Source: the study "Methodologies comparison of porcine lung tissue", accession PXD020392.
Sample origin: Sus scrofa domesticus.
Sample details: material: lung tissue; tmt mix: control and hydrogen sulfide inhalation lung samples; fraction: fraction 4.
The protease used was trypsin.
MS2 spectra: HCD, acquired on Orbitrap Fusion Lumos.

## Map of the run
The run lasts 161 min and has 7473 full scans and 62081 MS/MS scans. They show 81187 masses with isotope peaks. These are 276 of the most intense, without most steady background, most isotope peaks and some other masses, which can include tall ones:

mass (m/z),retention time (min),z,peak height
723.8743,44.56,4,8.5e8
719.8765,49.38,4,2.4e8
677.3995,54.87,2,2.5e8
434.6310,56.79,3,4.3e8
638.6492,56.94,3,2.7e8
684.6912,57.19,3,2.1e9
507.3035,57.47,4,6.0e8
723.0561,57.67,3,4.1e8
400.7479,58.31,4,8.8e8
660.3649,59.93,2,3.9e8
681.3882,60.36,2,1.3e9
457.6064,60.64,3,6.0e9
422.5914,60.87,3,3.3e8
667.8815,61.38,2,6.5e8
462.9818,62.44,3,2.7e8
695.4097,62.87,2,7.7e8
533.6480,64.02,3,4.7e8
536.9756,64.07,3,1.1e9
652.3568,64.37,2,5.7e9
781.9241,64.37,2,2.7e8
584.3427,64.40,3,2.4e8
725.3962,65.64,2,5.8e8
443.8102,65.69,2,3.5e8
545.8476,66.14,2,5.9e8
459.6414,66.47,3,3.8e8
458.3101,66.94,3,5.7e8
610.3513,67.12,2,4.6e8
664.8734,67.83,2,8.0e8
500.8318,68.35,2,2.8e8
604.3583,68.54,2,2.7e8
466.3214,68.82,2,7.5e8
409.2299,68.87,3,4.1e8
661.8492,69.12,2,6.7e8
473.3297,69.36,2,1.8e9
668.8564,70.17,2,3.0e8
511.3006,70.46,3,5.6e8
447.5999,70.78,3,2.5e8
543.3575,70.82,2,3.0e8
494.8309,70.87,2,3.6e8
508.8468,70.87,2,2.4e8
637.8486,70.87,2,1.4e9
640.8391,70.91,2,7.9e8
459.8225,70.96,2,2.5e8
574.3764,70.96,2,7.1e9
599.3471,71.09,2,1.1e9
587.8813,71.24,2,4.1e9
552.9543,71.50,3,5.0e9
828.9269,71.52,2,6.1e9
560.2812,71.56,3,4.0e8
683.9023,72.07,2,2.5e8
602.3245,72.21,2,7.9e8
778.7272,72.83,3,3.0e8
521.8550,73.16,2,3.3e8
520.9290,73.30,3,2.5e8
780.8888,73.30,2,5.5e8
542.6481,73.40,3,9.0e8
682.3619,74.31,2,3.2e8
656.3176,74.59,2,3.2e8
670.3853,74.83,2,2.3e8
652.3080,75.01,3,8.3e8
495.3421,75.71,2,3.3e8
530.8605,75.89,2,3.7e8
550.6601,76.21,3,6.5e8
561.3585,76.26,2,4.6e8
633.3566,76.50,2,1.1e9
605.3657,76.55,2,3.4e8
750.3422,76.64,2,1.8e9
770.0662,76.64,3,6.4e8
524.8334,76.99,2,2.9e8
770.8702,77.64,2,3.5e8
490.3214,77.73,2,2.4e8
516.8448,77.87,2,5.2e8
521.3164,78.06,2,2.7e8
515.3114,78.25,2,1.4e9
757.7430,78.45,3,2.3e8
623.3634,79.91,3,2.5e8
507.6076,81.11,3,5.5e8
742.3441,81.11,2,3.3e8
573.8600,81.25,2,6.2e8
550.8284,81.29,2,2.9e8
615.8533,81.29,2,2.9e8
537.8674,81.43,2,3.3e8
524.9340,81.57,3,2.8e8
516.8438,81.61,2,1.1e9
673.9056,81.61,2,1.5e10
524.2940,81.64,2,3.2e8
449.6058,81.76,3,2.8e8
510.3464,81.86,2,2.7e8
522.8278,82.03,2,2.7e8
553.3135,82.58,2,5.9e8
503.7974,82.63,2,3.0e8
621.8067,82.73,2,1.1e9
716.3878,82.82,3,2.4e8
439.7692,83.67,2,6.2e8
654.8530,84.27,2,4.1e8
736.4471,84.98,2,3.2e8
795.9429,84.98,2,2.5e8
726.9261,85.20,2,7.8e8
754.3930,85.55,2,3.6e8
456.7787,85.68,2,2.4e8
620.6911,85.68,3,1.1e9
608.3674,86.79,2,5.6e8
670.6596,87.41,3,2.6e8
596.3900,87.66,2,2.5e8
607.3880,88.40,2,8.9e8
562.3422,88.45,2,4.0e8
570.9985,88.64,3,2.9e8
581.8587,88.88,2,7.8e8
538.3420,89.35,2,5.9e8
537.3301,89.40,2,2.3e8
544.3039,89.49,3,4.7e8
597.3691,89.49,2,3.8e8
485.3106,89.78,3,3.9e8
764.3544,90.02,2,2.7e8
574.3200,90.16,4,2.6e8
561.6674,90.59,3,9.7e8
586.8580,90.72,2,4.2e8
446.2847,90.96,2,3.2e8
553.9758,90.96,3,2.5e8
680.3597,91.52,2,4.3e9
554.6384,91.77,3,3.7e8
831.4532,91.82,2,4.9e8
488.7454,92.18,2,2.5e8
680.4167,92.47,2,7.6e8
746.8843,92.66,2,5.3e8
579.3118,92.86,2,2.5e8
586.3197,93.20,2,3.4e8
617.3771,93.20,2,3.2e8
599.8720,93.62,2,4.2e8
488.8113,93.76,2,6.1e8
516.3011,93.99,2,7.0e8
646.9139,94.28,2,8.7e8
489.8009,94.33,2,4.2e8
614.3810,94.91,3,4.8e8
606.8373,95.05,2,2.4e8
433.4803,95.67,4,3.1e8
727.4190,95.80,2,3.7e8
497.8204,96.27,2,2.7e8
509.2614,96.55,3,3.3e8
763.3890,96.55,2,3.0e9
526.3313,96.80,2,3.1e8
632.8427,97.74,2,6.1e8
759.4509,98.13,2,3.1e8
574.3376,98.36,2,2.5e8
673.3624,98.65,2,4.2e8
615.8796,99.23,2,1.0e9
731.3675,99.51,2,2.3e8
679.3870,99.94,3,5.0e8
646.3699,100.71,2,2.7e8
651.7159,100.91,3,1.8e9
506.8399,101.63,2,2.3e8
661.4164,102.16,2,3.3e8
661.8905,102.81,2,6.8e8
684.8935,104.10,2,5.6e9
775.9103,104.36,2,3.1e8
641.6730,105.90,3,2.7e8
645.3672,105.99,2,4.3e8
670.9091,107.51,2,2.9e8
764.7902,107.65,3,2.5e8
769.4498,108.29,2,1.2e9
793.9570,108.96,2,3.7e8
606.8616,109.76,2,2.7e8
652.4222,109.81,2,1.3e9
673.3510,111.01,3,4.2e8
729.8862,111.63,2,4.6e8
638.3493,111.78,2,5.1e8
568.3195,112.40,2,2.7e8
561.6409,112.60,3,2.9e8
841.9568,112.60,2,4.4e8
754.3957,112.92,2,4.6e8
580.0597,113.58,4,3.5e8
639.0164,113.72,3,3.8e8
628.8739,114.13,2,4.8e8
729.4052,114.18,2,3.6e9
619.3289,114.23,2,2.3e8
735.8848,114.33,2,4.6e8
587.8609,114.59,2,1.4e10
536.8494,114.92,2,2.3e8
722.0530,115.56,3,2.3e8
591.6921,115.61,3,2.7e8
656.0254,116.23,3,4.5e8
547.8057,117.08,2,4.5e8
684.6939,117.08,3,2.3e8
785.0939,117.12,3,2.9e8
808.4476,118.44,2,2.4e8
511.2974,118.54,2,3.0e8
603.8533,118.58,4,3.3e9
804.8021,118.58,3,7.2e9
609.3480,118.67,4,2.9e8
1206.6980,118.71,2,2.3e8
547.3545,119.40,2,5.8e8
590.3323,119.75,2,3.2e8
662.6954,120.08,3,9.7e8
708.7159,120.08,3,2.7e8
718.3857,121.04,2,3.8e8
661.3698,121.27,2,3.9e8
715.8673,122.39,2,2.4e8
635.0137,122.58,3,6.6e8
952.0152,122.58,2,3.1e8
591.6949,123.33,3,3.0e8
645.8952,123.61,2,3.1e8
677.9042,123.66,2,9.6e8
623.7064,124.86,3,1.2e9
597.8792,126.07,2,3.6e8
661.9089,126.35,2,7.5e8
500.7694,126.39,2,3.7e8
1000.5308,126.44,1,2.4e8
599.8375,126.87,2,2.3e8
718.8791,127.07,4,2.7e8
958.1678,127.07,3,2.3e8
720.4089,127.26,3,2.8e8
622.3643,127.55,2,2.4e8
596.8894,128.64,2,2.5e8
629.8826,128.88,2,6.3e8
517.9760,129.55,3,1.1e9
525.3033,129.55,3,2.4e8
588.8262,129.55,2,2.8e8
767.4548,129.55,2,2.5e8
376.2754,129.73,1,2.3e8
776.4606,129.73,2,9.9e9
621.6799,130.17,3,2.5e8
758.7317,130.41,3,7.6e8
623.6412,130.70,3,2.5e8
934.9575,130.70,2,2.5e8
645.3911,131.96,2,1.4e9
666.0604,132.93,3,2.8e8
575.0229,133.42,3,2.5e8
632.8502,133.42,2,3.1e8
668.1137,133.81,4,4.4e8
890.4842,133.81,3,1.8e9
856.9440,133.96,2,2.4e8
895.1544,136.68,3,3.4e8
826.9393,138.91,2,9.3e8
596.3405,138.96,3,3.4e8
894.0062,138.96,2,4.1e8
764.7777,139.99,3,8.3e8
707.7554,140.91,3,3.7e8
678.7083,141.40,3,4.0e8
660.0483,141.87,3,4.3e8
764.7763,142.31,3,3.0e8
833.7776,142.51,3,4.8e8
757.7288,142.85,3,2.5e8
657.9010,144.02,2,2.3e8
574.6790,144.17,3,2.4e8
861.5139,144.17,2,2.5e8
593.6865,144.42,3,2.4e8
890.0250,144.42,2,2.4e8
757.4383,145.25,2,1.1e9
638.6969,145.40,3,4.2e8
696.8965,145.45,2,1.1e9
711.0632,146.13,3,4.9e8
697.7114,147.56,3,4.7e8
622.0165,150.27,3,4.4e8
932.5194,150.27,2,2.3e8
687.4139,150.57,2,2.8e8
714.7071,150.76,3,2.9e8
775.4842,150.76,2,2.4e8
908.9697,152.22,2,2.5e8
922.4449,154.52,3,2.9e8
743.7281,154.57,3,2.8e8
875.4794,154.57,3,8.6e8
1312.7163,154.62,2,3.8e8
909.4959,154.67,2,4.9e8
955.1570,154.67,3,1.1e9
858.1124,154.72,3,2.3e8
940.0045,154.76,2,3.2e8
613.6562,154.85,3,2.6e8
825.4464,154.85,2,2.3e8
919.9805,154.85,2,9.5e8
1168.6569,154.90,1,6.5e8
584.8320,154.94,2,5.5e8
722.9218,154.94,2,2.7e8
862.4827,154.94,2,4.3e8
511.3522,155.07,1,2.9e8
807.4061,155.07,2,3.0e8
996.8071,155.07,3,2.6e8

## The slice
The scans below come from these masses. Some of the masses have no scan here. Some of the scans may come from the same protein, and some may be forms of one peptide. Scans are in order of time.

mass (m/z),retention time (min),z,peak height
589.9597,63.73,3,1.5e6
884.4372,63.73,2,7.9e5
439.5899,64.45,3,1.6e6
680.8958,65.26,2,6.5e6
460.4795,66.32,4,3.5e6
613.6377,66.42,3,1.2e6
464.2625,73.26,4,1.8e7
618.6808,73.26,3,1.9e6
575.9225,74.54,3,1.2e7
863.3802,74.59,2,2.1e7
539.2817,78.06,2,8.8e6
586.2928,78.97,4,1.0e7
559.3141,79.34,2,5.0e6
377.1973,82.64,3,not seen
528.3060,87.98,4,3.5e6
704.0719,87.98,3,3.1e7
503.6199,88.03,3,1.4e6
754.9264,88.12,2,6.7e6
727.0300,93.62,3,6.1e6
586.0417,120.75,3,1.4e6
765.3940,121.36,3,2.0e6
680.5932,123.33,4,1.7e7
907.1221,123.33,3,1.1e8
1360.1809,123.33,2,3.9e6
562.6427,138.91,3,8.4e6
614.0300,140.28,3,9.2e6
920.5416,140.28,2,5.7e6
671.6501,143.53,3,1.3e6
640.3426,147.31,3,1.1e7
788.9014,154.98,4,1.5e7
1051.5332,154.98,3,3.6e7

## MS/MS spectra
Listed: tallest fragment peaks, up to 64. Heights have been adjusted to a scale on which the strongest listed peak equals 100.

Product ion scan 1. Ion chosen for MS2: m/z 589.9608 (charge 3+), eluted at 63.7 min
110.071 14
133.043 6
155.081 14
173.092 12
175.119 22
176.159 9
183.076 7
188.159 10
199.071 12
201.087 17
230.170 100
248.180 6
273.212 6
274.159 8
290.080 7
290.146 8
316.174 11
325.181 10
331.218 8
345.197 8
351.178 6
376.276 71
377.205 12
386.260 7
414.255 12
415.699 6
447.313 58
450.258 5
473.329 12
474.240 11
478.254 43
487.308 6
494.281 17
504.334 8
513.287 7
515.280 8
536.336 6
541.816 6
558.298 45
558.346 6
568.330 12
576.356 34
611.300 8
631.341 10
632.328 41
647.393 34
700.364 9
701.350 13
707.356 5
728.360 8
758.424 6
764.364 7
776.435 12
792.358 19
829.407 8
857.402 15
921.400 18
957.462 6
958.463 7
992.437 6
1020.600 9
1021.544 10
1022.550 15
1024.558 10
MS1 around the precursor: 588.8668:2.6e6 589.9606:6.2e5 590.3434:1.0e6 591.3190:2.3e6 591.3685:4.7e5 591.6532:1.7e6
Explained peaks:
376.276 y1
447.313 y2
576.356 y3
647.393 y4
776.435 y5
377.205 b1
478.254 b2
632.328 b4
792.358 b5
921.400 b6
992.437 b7
558.346 y3-H2O
758.424 y5-H2O
414.255 b2-CH4SO
568.330 b4-CH4SO
728.360 b5-CH4SO
857.402 b6-CH4SO
450.258 a2
764.364 a5
133.043 imm. C(cam)
230.170 whole tag
Putative IDs:
  [TMT6plex]-M[Oxidation]TPGC[Carbamidomethyl]EAEAEAK[TMT6plex]	near certain, 99%

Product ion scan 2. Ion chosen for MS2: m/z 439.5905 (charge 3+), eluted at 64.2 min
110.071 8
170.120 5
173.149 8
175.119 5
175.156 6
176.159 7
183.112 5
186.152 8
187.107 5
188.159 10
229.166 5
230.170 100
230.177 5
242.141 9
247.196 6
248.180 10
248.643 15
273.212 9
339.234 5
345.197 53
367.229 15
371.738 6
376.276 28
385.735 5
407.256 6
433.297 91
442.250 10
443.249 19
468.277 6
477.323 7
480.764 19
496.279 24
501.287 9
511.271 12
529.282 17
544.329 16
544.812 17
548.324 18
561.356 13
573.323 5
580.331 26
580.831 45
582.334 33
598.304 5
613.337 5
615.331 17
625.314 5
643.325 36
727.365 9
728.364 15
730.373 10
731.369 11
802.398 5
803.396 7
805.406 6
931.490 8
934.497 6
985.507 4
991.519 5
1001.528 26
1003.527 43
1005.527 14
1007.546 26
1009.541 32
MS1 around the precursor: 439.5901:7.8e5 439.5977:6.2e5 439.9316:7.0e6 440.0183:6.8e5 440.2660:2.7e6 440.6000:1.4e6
Explained peaks:
376.276 y1
433.297 y2
561.356 y3
345.197 b1
442.250 b2
529.282 b3
643.325 b4
544.329 y3-NH3
511.271 b3-H2O
625.314 b4-H2O
501.287 a3
615.331 a4
230.170 whole tag
Putative IDs:
  [TMT6plex]-DPSNLQGK[TMT6plex]	near certain, 99%

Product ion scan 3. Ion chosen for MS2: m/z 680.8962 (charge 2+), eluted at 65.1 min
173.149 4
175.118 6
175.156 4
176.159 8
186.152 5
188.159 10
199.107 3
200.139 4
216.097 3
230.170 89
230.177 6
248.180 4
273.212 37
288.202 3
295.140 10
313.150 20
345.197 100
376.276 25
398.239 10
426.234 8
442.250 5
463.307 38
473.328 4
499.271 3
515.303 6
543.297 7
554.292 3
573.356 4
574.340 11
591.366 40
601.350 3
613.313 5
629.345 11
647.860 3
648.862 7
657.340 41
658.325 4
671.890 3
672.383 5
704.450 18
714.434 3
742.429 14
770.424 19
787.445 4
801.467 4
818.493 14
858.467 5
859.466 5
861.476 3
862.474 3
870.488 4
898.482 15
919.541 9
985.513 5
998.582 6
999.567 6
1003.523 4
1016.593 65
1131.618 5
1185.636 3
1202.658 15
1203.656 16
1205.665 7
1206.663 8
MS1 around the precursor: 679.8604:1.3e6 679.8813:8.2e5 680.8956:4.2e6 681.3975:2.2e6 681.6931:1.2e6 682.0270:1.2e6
Explained peaks:
376.276 y1
463.307 y2
591.366 y3
704.450 y4
818.493 y5
919.541 y6
1016.593 y7
345.197 b1
442.250 b2
543.297 b3
657.340 b4
770.424 b5
898.482 b6
985.513 b7
573.356 y3-H2O
574.340 y3-NH3
801.467 y5-NH3
998.582 y7-H2O
999.567 y7-NH3
515.303 a3
629.345 a4
742.429 a5
870.488 a6
671.890 p-H2O^2
672.383 p-NH3^2
199.107 int PT
216.097 int TN
295.140 int PTN-H2O
313.150 int PTN
426.234 int PTNI
554.292 int PTNIQ
230.170 whole tag
Putative IDs:
  [TMT6plex]-DPTNIQSK[TMT6plex]	near certain, 99%

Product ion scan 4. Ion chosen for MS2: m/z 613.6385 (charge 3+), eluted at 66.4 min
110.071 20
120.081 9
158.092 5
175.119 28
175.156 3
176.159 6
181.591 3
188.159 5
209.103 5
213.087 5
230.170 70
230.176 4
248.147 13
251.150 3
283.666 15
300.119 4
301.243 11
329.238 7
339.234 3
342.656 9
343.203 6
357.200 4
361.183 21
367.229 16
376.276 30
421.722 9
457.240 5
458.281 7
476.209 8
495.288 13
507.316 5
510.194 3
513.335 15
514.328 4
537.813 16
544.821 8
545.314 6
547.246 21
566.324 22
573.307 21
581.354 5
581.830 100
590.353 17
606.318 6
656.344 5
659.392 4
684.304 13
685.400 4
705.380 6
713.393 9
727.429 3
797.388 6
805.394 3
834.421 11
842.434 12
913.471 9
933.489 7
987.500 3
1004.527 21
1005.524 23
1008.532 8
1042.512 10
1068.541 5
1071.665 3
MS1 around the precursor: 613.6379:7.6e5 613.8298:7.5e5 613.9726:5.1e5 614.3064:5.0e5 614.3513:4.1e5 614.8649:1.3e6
Explained peaks:
175.119 y1
361.183 y3
476.209 y4
547.246 y5
684.304 y6
342.656 y6^2
797.388 y7
367.229 b1
495.288 b2
248.147 b2^2
566.324 b3
283.666 b3^2
713.393 b4
357.200 b4^2
842.434 b5
421.722 b5^2
913.471 b6
457.240 b6^2
1042.512 b7
158.092 y1-NH3
339.234 a1
685.400 a4
110.071 imm. H
120.081 imm. F
230.170 whole tag
Putative IDs:
  [TMT6plex]-HQAFEAELHAN[Deamidated]ADR	near certain, 99%

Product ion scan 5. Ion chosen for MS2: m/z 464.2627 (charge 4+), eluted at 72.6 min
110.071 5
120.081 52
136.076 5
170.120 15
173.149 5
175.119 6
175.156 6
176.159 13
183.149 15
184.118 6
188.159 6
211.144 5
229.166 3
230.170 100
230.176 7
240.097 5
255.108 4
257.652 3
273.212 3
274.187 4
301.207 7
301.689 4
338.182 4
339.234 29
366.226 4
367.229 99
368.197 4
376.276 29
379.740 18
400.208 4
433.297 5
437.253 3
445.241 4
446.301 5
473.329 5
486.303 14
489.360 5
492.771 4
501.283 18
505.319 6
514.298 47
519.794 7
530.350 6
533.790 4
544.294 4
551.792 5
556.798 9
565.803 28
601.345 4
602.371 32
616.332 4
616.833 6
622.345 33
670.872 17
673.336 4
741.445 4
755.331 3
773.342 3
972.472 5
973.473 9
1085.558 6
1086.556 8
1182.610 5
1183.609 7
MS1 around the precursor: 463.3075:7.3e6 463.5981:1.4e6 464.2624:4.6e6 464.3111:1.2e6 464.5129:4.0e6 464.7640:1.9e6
Explained peaks:
376.276 y1
505.319 y2
602.371 y3
301.689 y3^2
379.740 y4^2
437.253 y5^2
501.283 y6^2
565.803 y7^2
622.345 y8^2
670.872 y9^2
367.229 b1
184.118 b1^2
514.298 b2
257.652 b2^2
741.445 y4-NH3
492.771 y6-NH3^2
556.798 y7-H2O^2
339.234 a1
486.303 a2
183.149 int PL-CO
211.144 int PL
110.071 imm. H
120.081 imm. F
230.170 whole tag
Putative IDs:
  [TMT6plex]-HFPLEQDRPEK[TMT6plex]	near certain, 99%

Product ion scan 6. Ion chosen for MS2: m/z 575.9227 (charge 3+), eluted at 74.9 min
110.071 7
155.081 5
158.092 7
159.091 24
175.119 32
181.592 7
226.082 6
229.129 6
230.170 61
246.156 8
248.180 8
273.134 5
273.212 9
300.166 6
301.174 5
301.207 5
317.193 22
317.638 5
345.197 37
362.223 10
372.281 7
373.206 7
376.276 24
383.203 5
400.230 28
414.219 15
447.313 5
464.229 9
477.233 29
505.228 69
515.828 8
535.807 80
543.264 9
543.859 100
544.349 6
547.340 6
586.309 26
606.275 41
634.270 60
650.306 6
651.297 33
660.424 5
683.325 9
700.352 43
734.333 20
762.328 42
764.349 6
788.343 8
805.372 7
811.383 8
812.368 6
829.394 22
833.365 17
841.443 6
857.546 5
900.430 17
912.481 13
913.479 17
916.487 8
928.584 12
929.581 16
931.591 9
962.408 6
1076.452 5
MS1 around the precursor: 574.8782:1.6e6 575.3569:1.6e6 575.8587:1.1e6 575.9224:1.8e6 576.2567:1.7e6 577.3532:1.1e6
Explained peaks:
175.119 y1
246.156 y2
317.193 y3
464.229 y4
650.306 y5
764.349 y6
345.197 b1
505.228 b2
634.270 b3
762.328 b4
833.365 b5
962.408 b6
1076.452 b7
158.092 y1-NH3
229.129 y2-NH3
300.166 y3-NH3
400.230 y4-CH4SO
586.309 y5-CH4SO
700.352 y6-CH4SO
829.394 y7-CH4SO
900.430 y8-CH4SO
477.233 a2
606.275 a3
734.333 a4
805.372 a5
159.091 imm. W
230.170 whole tag
Putative IDs:
  [TMT6plex]-DC[Carbamidomethyl]EQAENWM[Oxidation]AAR	near certain, 99%

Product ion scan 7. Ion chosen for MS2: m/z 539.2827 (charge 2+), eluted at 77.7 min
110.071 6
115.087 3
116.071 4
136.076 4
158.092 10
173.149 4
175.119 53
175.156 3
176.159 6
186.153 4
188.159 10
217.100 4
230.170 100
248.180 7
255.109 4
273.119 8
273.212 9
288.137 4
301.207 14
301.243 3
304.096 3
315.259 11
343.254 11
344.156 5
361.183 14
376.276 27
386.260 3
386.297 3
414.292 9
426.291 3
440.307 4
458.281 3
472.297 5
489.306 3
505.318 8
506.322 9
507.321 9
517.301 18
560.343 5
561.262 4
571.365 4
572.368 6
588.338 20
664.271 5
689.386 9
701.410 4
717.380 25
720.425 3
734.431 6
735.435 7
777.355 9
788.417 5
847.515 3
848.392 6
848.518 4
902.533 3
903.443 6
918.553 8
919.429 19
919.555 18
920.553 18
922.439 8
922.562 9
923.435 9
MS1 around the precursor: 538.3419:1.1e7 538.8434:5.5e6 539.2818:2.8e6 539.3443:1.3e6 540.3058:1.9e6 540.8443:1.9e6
Explained peaks:
175.119 y1
361.183 y3
561.262 y5
664.271 y6
777.355 y7
301.207 b1
414.292 b2
517.301 b3
588.338 b4
717.380 b5
788.417 b6
903.443 b7
158.092 y1-NH3
273.119 y2-NH3
344.156 y3-NH3
273.212 a1
386.297 a2
489.306 a3
560.343 a4
689.386 a5
288.137 int LCA
304.096 int CAE
230.170 whole tag
Putative IDs:
  [TMT6plex]-ALCAEADR	near certain, 99%

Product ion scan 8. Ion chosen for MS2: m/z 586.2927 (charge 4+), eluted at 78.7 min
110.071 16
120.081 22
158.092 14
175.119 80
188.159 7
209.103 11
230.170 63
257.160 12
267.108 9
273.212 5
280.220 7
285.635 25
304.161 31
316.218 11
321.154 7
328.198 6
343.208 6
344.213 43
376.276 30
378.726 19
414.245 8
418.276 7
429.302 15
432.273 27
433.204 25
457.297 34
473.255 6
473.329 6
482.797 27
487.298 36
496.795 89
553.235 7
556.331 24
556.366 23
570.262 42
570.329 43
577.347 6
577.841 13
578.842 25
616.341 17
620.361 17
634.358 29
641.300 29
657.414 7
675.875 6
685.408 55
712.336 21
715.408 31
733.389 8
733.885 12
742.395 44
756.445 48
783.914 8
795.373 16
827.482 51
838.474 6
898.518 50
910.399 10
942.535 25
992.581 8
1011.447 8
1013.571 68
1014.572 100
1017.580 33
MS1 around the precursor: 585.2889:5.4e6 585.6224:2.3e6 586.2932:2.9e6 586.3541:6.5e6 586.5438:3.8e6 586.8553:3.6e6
Explained peaks:
175.119 y1
304.161 y2
433.204 y3
570.262 y4
285.635 y4^2
641.300 y5
321.154 y5^2
712.336 y6
432.273 b3^2
992.581 b4
496.795 b4^2
570.329 b5^2
634.358 b6^2
742.395 b8^2
158.092 y1-NH3
553.235 y4-NH3
795.373 y7-CH4SO
910.399 y8-CH4SO
1011.447 y9-CH4SO
675.875 b7-H2O^2
733.389 b8-H2O^2
733.885 b8-NH3^2
110.071 imm. H
120.081 imm. F
230.170 whole tag
Putative IDs:
  [TMT6plex]-K[TMT6plex]FEEFQTDM[Oxidation]AAHEER	near certain, 99%

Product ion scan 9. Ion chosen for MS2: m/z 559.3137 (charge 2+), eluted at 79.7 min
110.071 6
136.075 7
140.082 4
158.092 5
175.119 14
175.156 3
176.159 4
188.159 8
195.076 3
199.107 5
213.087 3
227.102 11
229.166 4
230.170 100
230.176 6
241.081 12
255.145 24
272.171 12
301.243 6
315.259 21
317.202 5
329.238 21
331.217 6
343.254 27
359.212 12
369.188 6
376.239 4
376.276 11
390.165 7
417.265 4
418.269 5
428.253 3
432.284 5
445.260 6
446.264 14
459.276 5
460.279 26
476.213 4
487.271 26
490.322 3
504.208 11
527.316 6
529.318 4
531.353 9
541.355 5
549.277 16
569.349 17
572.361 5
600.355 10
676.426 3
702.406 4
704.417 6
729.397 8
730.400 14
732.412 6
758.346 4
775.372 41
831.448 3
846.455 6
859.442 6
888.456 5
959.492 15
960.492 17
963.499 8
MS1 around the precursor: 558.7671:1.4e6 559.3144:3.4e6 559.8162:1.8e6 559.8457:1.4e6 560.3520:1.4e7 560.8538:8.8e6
Explained peaks:
175.119 y1
272.171 y2
549.277 y4
775.372 y6
343.254 b1
569.349 b3
732.412 b4
846.455 b5
158.092 y1-NH3
255.145 y2-NH3
369.188 y3-NH3
758.346 y6-NH3
315.259 a1
541.355 a3
704.417 a4
390.165 int PEY
504.208 int PEYN
136.075 imm. Y
230.170 whole tag
Putative IDs:
  [TMT6plex]-LPEYNPR	near certain, 98%

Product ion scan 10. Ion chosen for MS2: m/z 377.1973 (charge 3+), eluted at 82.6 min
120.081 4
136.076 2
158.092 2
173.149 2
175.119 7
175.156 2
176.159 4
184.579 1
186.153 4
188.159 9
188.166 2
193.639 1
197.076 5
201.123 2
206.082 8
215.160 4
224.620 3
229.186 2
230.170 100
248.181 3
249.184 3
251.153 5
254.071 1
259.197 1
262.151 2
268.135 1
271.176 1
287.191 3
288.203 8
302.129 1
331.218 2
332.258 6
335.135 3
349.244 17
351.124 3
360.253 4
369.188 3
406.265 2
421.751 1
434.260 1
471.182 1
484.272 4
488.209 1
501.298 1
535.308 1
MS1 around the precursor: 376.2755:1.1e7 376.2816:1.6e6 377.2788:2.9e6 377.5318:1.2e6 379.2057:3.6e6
Explained peaks: no ion series assigned
Putative IDs: unassigned

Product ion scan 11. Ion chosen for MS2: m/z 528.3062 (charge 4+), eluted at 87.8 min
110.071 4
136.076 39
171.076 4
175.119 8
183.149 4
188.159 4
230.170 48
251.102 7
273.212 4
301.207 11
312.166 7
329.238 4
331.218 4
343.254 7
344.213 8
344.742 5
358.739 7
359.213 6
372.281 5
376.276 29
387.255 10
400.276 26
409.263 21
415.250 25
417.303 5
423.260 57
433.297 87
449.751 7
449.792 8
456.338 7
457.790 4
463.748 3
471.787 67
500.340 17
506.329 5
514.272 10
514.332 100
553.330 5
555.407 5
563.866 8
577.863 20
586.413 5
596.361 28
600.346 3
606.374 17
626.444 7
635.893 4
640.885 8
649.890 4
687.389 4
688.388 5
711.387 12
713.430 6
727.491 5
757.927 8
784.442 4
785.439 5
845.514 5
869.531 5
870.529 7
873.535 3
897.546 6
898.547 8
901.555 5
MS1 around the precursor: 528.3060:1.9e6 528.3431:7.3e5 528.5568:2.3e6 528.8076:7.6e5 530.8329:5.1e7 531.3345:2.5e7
Explained peaks:
376.276 y1
433.297 y2
596.361 y3
711.387 y4
359.213 b1
358.739 b2^2
845.514 b3
423.260 b3^2
471.787 b4^2
577.863 b6^2
606.374 b7^2
649.890 b8^2
757.927 b10^2
640.885 b8-H2O^2
331.218 a1
136.076 imm. Y
230.170 whole tag
Putative IDs:
  [TMT6plex]-EK[TMT6plex]EPIVGSTDYGK[TMT6plex]	near certain, 99%

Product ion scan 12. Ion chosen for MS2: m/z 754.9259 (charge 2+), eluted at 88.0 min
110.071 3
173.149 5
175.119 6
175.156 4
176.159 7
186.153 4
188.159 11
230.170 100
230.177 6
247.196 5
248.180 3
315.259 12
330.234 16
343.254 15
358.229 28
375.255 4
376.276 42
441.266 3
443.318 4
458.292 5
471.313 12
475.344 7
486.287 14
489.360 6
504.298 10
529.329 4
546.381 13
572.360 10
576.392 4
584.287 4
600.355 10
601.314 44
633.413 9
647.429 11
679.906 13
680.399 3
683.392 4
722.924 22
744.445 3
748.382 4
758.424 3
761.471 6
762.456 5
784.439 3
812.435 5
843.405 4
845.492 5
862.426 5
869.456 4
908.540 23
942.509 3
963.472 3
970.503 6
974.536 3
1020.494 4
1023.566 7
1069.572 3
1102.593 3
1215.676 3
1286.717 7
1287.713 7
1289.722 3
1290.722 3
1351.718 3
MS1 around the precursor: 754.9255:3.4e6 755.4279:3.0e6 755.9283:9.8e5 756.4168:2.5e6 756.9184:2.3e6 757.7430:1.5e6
Explained peaks:
376.276 y1
489.360 y2
546.381 y3
647.429 y4
761.471 y5
908.540 y6
1023.566 y7
358.229 b1
486.287 b2
601.314 b3
748.382 b4
862.426 b5
963.472 b6
1020.494 b7
744.445 y5-NH3
584.287 b3-NH3
330.234 a1
458.292 a2
230.170 whole tag
Putative IDs:
  [TMT6plex]-QQN[Deamidated]FNTGIK[TMT6plex]	near certain, 99%

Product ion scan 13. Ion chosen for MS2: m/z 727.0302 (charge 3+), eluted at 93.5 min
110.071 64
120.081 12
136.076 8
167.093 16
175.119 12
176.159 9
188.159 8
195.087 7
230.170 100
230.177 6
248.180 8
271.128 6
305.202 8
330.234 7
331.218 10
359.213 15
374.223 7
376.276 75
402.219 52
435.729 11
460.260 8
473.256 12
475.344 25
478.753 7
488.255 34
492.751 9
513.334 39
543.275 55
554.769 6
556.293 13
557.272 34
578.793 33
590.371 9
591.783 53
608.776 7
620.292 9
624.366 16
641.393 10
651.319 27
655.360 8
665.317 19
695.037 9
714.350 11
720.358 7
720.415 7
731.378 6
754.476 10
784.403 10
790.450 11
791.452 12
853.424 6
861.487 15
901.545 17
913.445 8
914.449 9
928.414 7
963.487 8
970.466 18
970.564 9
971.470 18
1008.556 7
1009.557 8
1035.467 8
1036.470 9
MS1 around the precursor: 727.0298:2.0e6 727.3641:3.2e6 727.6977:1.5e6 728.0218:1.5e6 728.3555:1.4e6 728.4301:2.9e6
Explained peaks:
376.276 y1
475.344 y2
590.371 y3
790.450 y5
861.487 y6
1008.556 y7
402.219 b2
473.256 b3
620.292 b4
556.293 b4-CH4SO
655.360 b5-CH4SO
784.403 b6-CH4SO
913.445 b7-CH4SO
970.466 b8-CH4SO
374.223 a2
110.071 imm. H
120.081 imm. F
230.170 whole tag
971.470 b8-CH4SO iso1
Putative IDs:
  [TMT6plex]-GN[Deamidated]AM[Oxidation]VEEGHFAAEDVK[TMT6plex]	near certain, 98%

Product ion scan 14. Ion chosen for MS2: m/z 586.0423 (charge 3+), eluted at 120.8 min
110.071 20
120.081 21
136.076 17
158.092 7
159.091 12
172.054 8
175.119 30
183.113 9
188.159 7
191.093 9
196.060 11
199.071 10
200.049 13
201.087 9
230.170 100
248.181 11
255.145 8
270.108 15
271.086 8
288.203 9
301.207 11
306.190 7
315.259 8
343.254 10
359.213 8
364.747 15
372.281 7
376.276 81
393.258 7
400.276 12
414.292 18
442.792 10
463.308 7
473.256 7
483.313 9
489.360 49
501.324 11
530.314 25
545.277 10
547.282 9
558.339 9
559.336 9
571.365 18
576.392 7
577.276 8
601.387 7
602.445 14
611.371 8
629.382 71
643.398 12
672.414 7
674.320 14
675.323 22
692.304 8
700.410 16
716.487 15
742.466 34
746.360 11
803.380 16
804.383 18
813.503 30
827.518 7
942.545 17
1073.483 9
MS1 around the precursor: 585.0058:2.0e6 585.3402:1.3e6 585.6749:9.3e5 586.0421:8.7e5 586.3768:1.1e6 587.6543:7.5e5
Explained peaks:
376.276 y1
489.360 y2
602.445 y3
716.487 y4
530.314 b3
643.398 b4
813.503 b6
827.518 y5-NH3
230.170 whole tag
Putative IDs:
  GK[TMT6plex]DLIGVQNLLK[TMT6plex]	near certain, 99%

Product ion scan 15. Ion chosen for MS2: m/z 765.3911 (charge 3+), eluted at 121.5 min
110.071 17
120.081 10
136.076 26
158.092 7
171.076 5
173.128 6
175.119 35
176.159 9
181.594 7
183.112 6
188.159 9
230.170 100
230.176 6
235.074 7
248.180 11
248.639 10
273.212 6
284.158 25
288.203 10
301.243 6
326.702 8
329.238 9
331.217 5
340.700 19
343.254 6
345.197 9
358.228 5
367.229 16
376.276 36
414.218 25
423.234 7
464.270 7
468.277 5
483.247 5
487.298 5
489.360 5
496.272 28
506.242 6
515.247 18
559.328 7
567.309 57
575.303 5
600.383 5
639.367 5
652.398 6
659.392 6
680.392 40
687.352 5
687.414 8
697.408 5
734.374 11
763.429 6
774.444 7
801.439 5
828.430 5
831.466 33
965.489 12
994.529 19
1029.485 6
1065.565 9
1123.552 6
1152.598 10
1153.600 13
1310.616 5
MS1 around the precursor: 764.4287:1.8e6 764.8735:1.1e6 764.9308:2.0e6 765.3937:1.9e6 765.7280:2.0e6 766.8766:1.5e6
Explained peaks:
175.119 y1
288.203 y2
487.298 y4
600.383 y5
687.414 y6
774.444 y7
831.466 y8
994.529 y9
1065.565 y10
1152.598 y11
734.374 y14^2
367.229 b1
496.272 b2
248.639 b2^2
567.309 b3
284.158 b3^2
680.392 b4
340.700 b4^2
414.218 b5^2
1029.485 b7
515.247 b7^2
158.092 y1-NH3
763.429 b5-CH4SO
965.489 b7-CH4SO
506.242 b7-H2O^2
468.277 a2
652.398 a4
235.074 int M[Oxidation]S
110.071 imm. H
136.076 imm. Y
230.170 whole tag
1153.600 y11 iso1
Putative IDs:
  [TMT6plex]-HEALM[Oxidation]SDLSAYGSSIQALR	near certain, 99%

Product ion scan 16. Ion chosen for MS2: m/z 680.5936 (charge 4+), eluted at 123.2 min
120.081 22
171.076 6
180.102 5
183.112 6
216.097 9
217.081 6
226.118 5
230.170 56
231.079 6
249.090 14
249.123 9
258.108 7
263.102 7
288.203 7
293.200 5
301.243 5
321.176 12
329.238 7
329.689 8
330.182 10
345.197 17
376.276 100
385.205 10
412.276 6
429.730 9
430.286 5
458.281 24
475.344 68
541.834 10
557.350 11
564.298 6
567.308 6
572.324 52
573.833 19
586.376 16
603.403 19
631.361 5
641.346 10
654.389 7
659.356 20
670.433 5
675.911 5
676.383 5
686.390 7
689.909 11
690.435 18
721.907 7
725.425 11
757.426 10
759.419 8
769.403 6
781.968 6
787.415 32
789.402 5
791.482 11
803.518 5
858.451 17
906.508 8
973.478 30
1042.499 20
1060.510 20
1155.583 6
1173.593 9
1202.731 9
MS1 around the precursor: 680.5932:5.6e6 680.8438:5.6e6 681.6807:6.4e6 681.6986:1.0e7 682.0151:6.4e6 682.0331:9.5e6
Explained peaks:
376.276 y1
475.344 y2
603.403 y3
690.435 y4
791.482 y5
906.508 y6
345.197 b1
458.281 b2
572.324 b3
659.356 b4
787.415 b5
858.451 b6
973.478 b7
1060.510 b8
1173.593 b9
586.376 y3-NH3
641.346 b4-H2O
769.403 b5-H2O
1042.499 b8-H2O
1155.583 b9-H2O
430.286 a2
631.361 a4
759.419 a5
216.097 int SQ
217.081 int DT
231.079 int M[Oxidation]T-H2O
249.090 int M[Oxidation]T
263.102 int FD
120.081 imm. F
230.170 whole tag
Putative IDs:
  [TMT6plex]-DLNSQADSLM[Oxidation]TSSAFDTSQVK[TMT6plex]	near certain, 99%

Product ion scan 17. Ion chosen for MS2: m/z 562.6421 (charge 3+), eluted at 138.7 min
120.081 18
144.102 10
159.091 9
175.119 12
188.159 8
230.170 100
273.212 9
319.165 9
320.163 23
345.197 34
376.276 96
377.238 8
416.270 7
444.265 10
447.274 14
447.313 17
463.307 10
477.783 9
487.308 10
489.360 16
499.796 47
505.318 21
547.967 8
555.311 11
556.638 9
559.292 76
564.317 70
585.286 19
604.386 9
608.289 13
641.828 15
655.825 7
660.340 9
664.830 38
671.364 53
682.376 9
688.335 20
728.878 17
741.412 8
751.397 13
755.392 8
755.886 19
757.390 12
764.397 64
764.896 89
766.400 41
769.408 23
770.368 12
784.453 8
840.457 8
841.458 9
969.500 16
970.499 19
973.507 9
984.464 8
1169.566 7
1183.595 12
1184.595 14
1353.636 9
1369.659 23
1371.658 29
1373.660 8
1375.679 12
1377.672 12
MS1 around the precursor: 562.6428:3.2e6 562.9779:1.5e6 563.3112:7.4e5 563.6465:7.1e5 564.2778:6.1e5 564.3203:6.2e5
Explained peaks: no ion series assigned
Putative IDs: no confident match

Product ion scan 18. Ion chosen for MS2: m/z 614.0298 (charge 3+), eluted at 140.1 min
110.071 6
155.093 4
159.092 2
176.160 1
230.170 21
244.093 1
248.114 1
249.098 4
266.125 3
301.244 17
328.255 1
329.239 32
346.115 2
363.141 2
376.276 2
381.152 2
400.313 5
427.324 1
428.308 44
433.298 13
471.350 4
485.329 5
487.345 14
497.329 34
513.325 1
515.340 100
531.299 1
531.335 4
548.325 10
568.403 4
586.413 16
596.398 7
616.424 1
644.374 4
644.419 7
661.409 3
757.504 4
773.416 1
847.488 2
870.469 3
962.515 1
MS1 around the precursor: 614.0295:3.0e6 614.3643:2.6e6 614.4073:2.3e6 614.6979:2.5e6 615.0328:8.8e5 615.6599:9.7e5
Explained peaks:
644.374 y6
773.416 y7
870.469 y8
531.335 b3
644.419 b4
757.504 b5
513.325 b3-H2O
616.424 a4
230.170 whole tag
Putative IDs:
  [TMT6plex]-LSTLLVNPEGPTLTR	very likely, 90%

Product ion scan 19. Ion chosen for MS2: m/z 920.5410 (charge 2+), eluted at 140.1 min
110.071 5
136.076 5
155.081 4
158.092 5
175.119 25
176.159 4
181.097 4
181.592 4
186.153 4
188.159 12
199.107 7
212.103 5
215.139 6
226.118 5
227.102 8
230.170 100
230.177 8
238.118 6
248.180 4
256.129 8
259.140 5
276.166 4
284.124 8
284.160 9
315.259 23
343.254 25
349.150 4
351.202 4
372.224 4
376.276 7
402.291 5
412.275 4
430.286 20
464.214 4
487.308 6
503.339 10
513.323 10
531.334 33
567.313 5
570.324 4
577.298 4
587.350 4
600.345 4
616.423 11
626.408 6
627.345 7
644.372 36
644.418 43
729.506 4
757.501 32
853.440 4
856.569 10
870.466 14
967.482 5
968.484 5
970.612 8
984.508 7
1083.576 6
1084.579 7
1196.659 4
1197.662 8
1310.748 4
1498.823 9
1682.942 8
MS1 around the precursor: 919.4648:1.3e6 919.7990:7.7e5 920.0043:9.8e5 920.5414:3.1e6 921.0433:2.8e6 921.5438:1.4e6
The same neutral mass as scan 18, at another charge and at about the same time. Recurring here: scan 18's b3, b4, b5, y6 and y8.
Explained peaks:
175.119 y1
276.166 y2
587.350 y5
644.372 y6
870.466 y8
984.508 y9
1083.576 y10
1196.659 y11
343.254 b1
430.286 b2
531.334 b3
644.418 b4
757.501 b5
856.569 b6
970.612 b7
158.092 y1-NH3
259.140 y2-NH3
372.224 y3-NH3
570.324 y5-NH3
627.345 y6-NH3
853.440 y8-NH3
967.482 y9-NH3
412.275 b2-H2O
513.323 b3-H2O
626.408 b4-H2O
315.259 a1
402.291 a2
503.339 a3
616.423 a4
729.506 a5
155.081 int GP
181.097 int PT-H2O
199.107 int PT
212.103 int NP
215.139 int TL
227.102 int PE
238.118 int GPT-H2O
256.129 int GPT
284.124 int PEG
230.170 whole tag
968.484 y9-NH3 iso1
1084.579 y10 iso1
Putative IDs:
  [TMT6plex]-LSTLLVNPEGPTLTR	near certain, 99%

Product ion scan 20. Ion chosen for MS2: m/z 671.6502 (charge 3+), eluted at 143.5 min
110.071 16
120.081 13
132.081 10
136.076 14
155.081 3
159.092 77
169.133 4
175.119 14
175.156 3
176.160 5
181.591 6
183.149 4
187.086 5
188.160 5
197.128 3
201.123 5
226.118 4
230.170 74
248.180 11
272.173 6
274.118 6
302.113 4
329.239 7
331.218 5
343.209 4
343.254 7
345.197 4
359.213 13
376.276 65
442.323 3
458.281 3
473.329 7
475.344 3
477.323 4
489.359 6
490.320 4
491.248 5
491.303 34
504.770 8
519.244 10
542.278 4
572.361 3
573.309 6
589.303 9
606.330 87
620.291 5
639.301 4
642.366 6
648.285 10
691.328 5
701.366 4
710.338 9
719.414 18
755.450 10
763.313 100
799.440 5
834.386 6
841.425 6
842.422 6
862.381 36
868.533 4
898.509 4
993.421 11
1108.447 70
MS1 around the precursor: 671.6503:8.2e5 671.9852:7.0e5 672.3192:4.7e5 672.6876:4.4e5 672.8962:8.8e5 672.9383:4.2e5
Explained peaks:
376.276 y1
491.303 y2
606.330 y3
719.414 y4
359.213 b1
519.244 b2
648.285 b3
763.313 b4
862.381 b5
993.421 b6
1108.447 b7
589.303 y3-NH3
331.218 a1
491.248 a2
620.291 a3
834.386 a5
274.118 int DW-CO
302.113 int DW
159.092 imm. W
230.170 whole tag
Putative IDs:
  [TMT6plex]-EC[Carbamidomethyl]EDVMDWIN[Deamidated]DK[TMT6plex]	near certain, 99%

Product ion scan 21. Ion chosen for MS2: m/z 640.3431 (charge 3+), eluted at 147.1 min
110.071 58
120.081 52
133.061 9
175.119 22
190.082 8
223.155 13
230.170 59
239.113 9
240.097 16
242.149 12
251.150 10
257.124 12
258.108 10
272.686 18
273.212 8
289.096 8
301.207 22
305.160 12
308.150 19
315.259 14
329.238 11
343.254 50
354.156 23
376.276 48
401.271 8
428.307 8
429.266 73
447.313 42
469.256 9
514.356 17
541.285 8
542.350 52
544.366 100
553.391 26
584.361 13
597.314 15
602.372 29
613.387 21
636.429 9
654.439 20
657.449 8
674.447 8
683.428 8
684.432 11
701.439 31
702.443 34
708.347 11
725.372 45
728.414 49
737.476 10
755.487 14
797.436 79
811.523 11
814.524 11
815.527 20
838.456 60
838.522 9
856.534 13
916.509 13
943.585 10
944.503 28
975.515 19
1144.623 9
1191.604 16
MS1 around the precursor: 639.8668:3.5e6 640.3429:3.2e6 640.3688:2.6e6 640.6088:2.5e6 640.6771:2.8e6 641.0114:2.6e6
Explained peaks:
175.119 y1
469.256 y3
597.314 y4
725.372 y5
838.456 y6
975.515 y7
1191.604 y9
301.207 b1
429.266 b2
542.350 b3
613.387 b4
728.414 b5
797.436 b6
944.503 b7
541.285 b8^2
305.160 y2-NH3
708.347 y5-NH3
273.212 a1
401.271 a2
514.356 a3
916.509 a7
223.155 int HL-CO
242.149 int QL
251.150 int HL
257.124 int QQ
354.156 int S[Dehydrated]FH
110.071 imm. H
120.081 imm. F
230.170 whole tag
Putative IDs:
  [TMT6plex]-AQLADS[Dehydrated]FHLQQFFR	very likely, 90%

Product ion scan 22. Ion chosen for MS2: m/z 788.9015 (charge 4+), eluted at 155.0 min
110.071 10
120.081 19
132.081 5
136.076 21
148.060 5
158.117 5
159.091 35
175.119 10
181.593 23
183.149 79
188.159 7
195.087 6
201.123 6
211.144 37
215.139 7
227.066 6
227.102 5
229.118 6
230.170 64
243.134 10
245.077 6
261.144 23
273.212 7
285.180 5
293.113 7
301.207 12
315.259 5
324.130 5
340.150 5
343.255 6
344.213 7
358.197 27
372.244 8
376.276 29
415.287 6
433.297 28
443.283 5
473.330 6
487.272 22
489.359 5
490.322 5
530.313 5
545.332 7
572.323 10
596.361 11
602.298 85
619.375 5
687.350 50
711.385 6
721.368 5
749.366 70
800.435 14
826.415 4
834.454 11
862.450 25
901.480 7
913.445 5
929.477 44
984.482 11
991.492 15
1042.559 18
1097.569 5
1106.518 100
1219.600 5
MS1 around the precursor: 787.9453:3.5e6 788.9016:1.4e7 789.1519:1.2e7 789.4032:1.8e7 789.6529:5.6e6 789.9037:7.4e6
Explained peaks:
376.276 y1
433.297 y2
596.361 y3
711.385 y4
826.415 y5
913.445 y6
984.482 y7
1097.569 y8
344.213 b1
443.283 b2
572.323 b3
687.350 b4
800.435 b5
929.477 b6
1042.559 b7
415.287 a2
901.480 a6
324.130 int EGH
110.071 imm. H
136.076 imm. Y
159.091 imm. W
230.170 whole tag
Putative IDs:
  [TMT6plex]-NVEDIELWLYEVEGHLASDDYGK[TMT6plex]	near certain, 99%

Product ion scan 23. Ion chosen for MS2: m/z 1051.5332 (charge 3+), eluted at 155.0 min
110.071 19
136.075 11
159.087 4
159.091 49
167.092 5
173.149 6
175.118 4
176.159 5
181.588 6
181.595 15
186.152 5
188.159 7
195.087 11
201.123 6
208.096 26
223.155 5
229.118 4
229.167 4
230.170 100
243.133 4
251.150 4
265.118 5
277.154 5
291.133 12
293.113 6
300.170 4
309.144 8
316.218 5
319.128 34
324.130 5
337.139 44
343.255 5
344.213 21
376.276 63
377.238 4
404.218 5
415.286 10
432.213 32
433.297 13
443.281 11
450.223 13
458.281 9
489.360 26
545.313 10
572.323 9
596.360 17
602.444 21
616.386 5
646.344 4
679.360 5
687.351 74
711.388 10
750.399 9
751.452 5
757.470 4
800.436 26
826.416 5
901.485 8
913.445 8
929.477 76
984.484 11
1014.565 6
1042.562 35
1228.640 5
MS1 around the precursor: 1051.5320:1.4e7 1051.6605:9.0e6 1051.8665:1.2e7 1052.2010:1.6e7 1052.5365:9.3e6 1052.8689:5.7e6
Same neutral mass as scan 22, in a different charge state and at about the same time. Shared peaks include scan 22's b7, y1, y2, y3, y4, y5, y6 and y7.
Explained peaks:
376.276 y1
433.297 y2
596.360 y3
711.388 y4
826.416 y5
913.445 y6
984.484 y7
344.213 b1
443.281 b2
572.323 b3
687.351 b4
800.436 b5
929.477 b6
1042.562 b7
1228.640 b8
316.218 a1
415.286 a2
901.485 a6
1014.565 a7
167.092 int GH-CO
195.087 int GH
201.123 int VE-CO
223.155 int HL-CO
229.118 int VE
243.133 int IE
251.150 int HL
265.118 int YE-CO
277.154 int LY
293.113 int YE
300.170 int LW
324.130 int EGH
110.071 imm. H
136.075 imm. Y
159.091 imm. W
230.170 whole tag
Putative IDs:
  [TMT6plex]-NVEDIELWLYEVEGHLASDDYGK[TMT6plex]	near certain, 99%

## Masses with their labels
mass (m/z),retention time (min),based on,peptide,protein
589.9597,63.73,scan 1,[TMT6plex]-M[Oxidation]TPGC[Carbamidomethyl]EAEAEAK[TMT6plex],Fatty acid synthase (A0A4X1U8L3)
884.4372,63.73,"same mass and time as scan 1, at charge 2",[TMT6plex]-M[Oxidation]TPGC[Carbamidomethyl]EAEAEAK[TMT6plex],Fatty acid synthase (A0A4X1U8L3)
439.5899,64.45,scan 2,[TMT6plex]-DPSNLQGK[TMT6plex],SPTAN1
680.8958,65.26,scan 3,[TMT6plex]-DPTNIQSK[TMT6plex],SPTAN1
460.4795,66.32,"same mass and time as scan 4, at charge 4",[TMT6plex]-HQAFEAELHAN[Deamidated]ADR,SPTAN1
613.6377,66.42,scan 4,[TMT6plex]-HQAFEAELHAN[Deamidated]ADR,SPTAN1
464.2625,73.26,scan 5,[TMT6plex]-HFPLEQDRPEK[TMT6plex],Fatty acid synthase (A0A4X1U8L3)
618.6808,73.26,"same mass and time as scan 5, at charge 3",[TMT6plex]-HFPLEQDRPEK[TMT6plex],Fatty acid synthase (A0A4X1U8L3)
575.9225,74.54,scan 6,[TMT6plex]-DC[Carbamidomethyl]EQAENWM[Oxidation]AAR,SPTAN1
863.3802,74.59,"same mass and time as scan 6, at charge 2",[TMT6plex]-DC[Carbamidomethyl]EQAENWM[Oxidation]AAR,SPTAN1
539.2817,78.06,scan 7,[TMT6plex]-ALCAEADR,SPTAN1
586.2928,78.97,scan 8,[TMT6plex]-K[TMT6plex]FEEFQTDM[Oxidation]AAHEER,SPTAN1
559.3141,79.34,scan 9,[TMT6plex]-LPEYNPR,Protein RCC2 (A0A4X1W7C0)
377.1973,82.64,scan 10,not assigned,-
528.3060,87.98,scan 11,[TMT6plex]-EK[TMT6plex]EPIVGSTDYGK[TMT6plex],SPTAN1
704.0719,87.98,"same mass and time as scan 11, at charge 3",[TMT6plex]-EK[TMT6plex]EPIVGSTDYGK[TMT6plex],SPTAN1
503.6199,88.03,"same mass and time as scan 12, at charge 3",[TMT6plex]-QQN[Deamidated]FNTGIK[TMT6plex],SPTAN1
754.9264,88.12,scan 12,[TMT6plex]-QQN[Deamidated]FNTGIK[TMT6plex],SPTAN1
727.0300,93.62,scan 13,[TMT6plex]-GN[Deamidated]AM[Oxidation]VEEGHFAAEDVK[TMT6plex],SPTAN1
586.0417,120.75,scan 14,GK[TMT6plex]DLIGVQNLLK[TMT6plex],SPTAN1
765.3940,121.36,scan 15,[TMT6plex]-HEALM[Oxidation]SDLSAYGSSIQALR,SPTAN1
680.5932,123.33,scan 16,[TMT6plex]-DLNSQADSLM[Oxidation]TSSAFDTSQVK[TMT6plex],SPTAN1
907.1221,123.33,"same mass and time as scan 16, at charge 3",[TMT6plex]-DLNSQADSLM[Oxidation]TSSAFDTSQVK[TMT6plex],SPTAN1
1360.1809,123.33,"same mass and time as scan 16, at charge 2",[TMT6plex]-DLNSQADSLM[Oxidation]TSSAFDTSQVK[TMT6plex],SPTAN1
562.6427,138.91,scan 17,not assigned,-
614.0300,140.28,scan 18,[TMT6plex]-LSTLLVNPEGPTLTR,Fatty acid synthase (A0A4X1U8L3)
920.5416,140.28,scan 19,[TMT6plex]-LSTLLVNPEGPTLTR,Fatty acid synthase (A0A4X1U8L3)
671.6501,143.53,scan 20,[TMT6plex]-EC[Carbamidomethyl]EDVMDWIN[Deamidated]DK[TMT6plex],SPTAN1
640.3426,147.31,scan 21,[TMT6plex]-AQLADS[Dehydrated]FHLQQFFR,SPTAN1
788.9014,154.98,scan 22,[TMT6plex]-NVEDIELWLYEVEGHLASDDYGK[TMT6plex],SPTAN1
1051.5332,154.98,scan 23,[TMT6plex]-NVEDIELWLYEVEGHLASDDYGK[TMT6plex],SPTAN1

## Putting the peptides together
- Scans 1, 5, 18 and 19: 3 peptides of Fatty acid synthase (A0A4X1U8L3). These scans cover residues 1544-1554, 2248-2262 and 2384-2395 of its 2540 residues.
- Scans 2, 3, 4, 6, 7, 8, 11, 12, 13, 14, 15, 16, 20, 21, 22 and 23: 15 peptides of Spectrin alpha chain, non-erythrocytic 1 (SPTAN1, A0A0B8RZ36). These scans cover residues 157-168, 190-204, 313-320, 567-580, 603-610, 686-708, 813-824, 847-862, 908-920, 932-950, 1433-1444, 1561-1568, 1572-1585, 1640-1648 and 1696-1716 of its 2452 residues.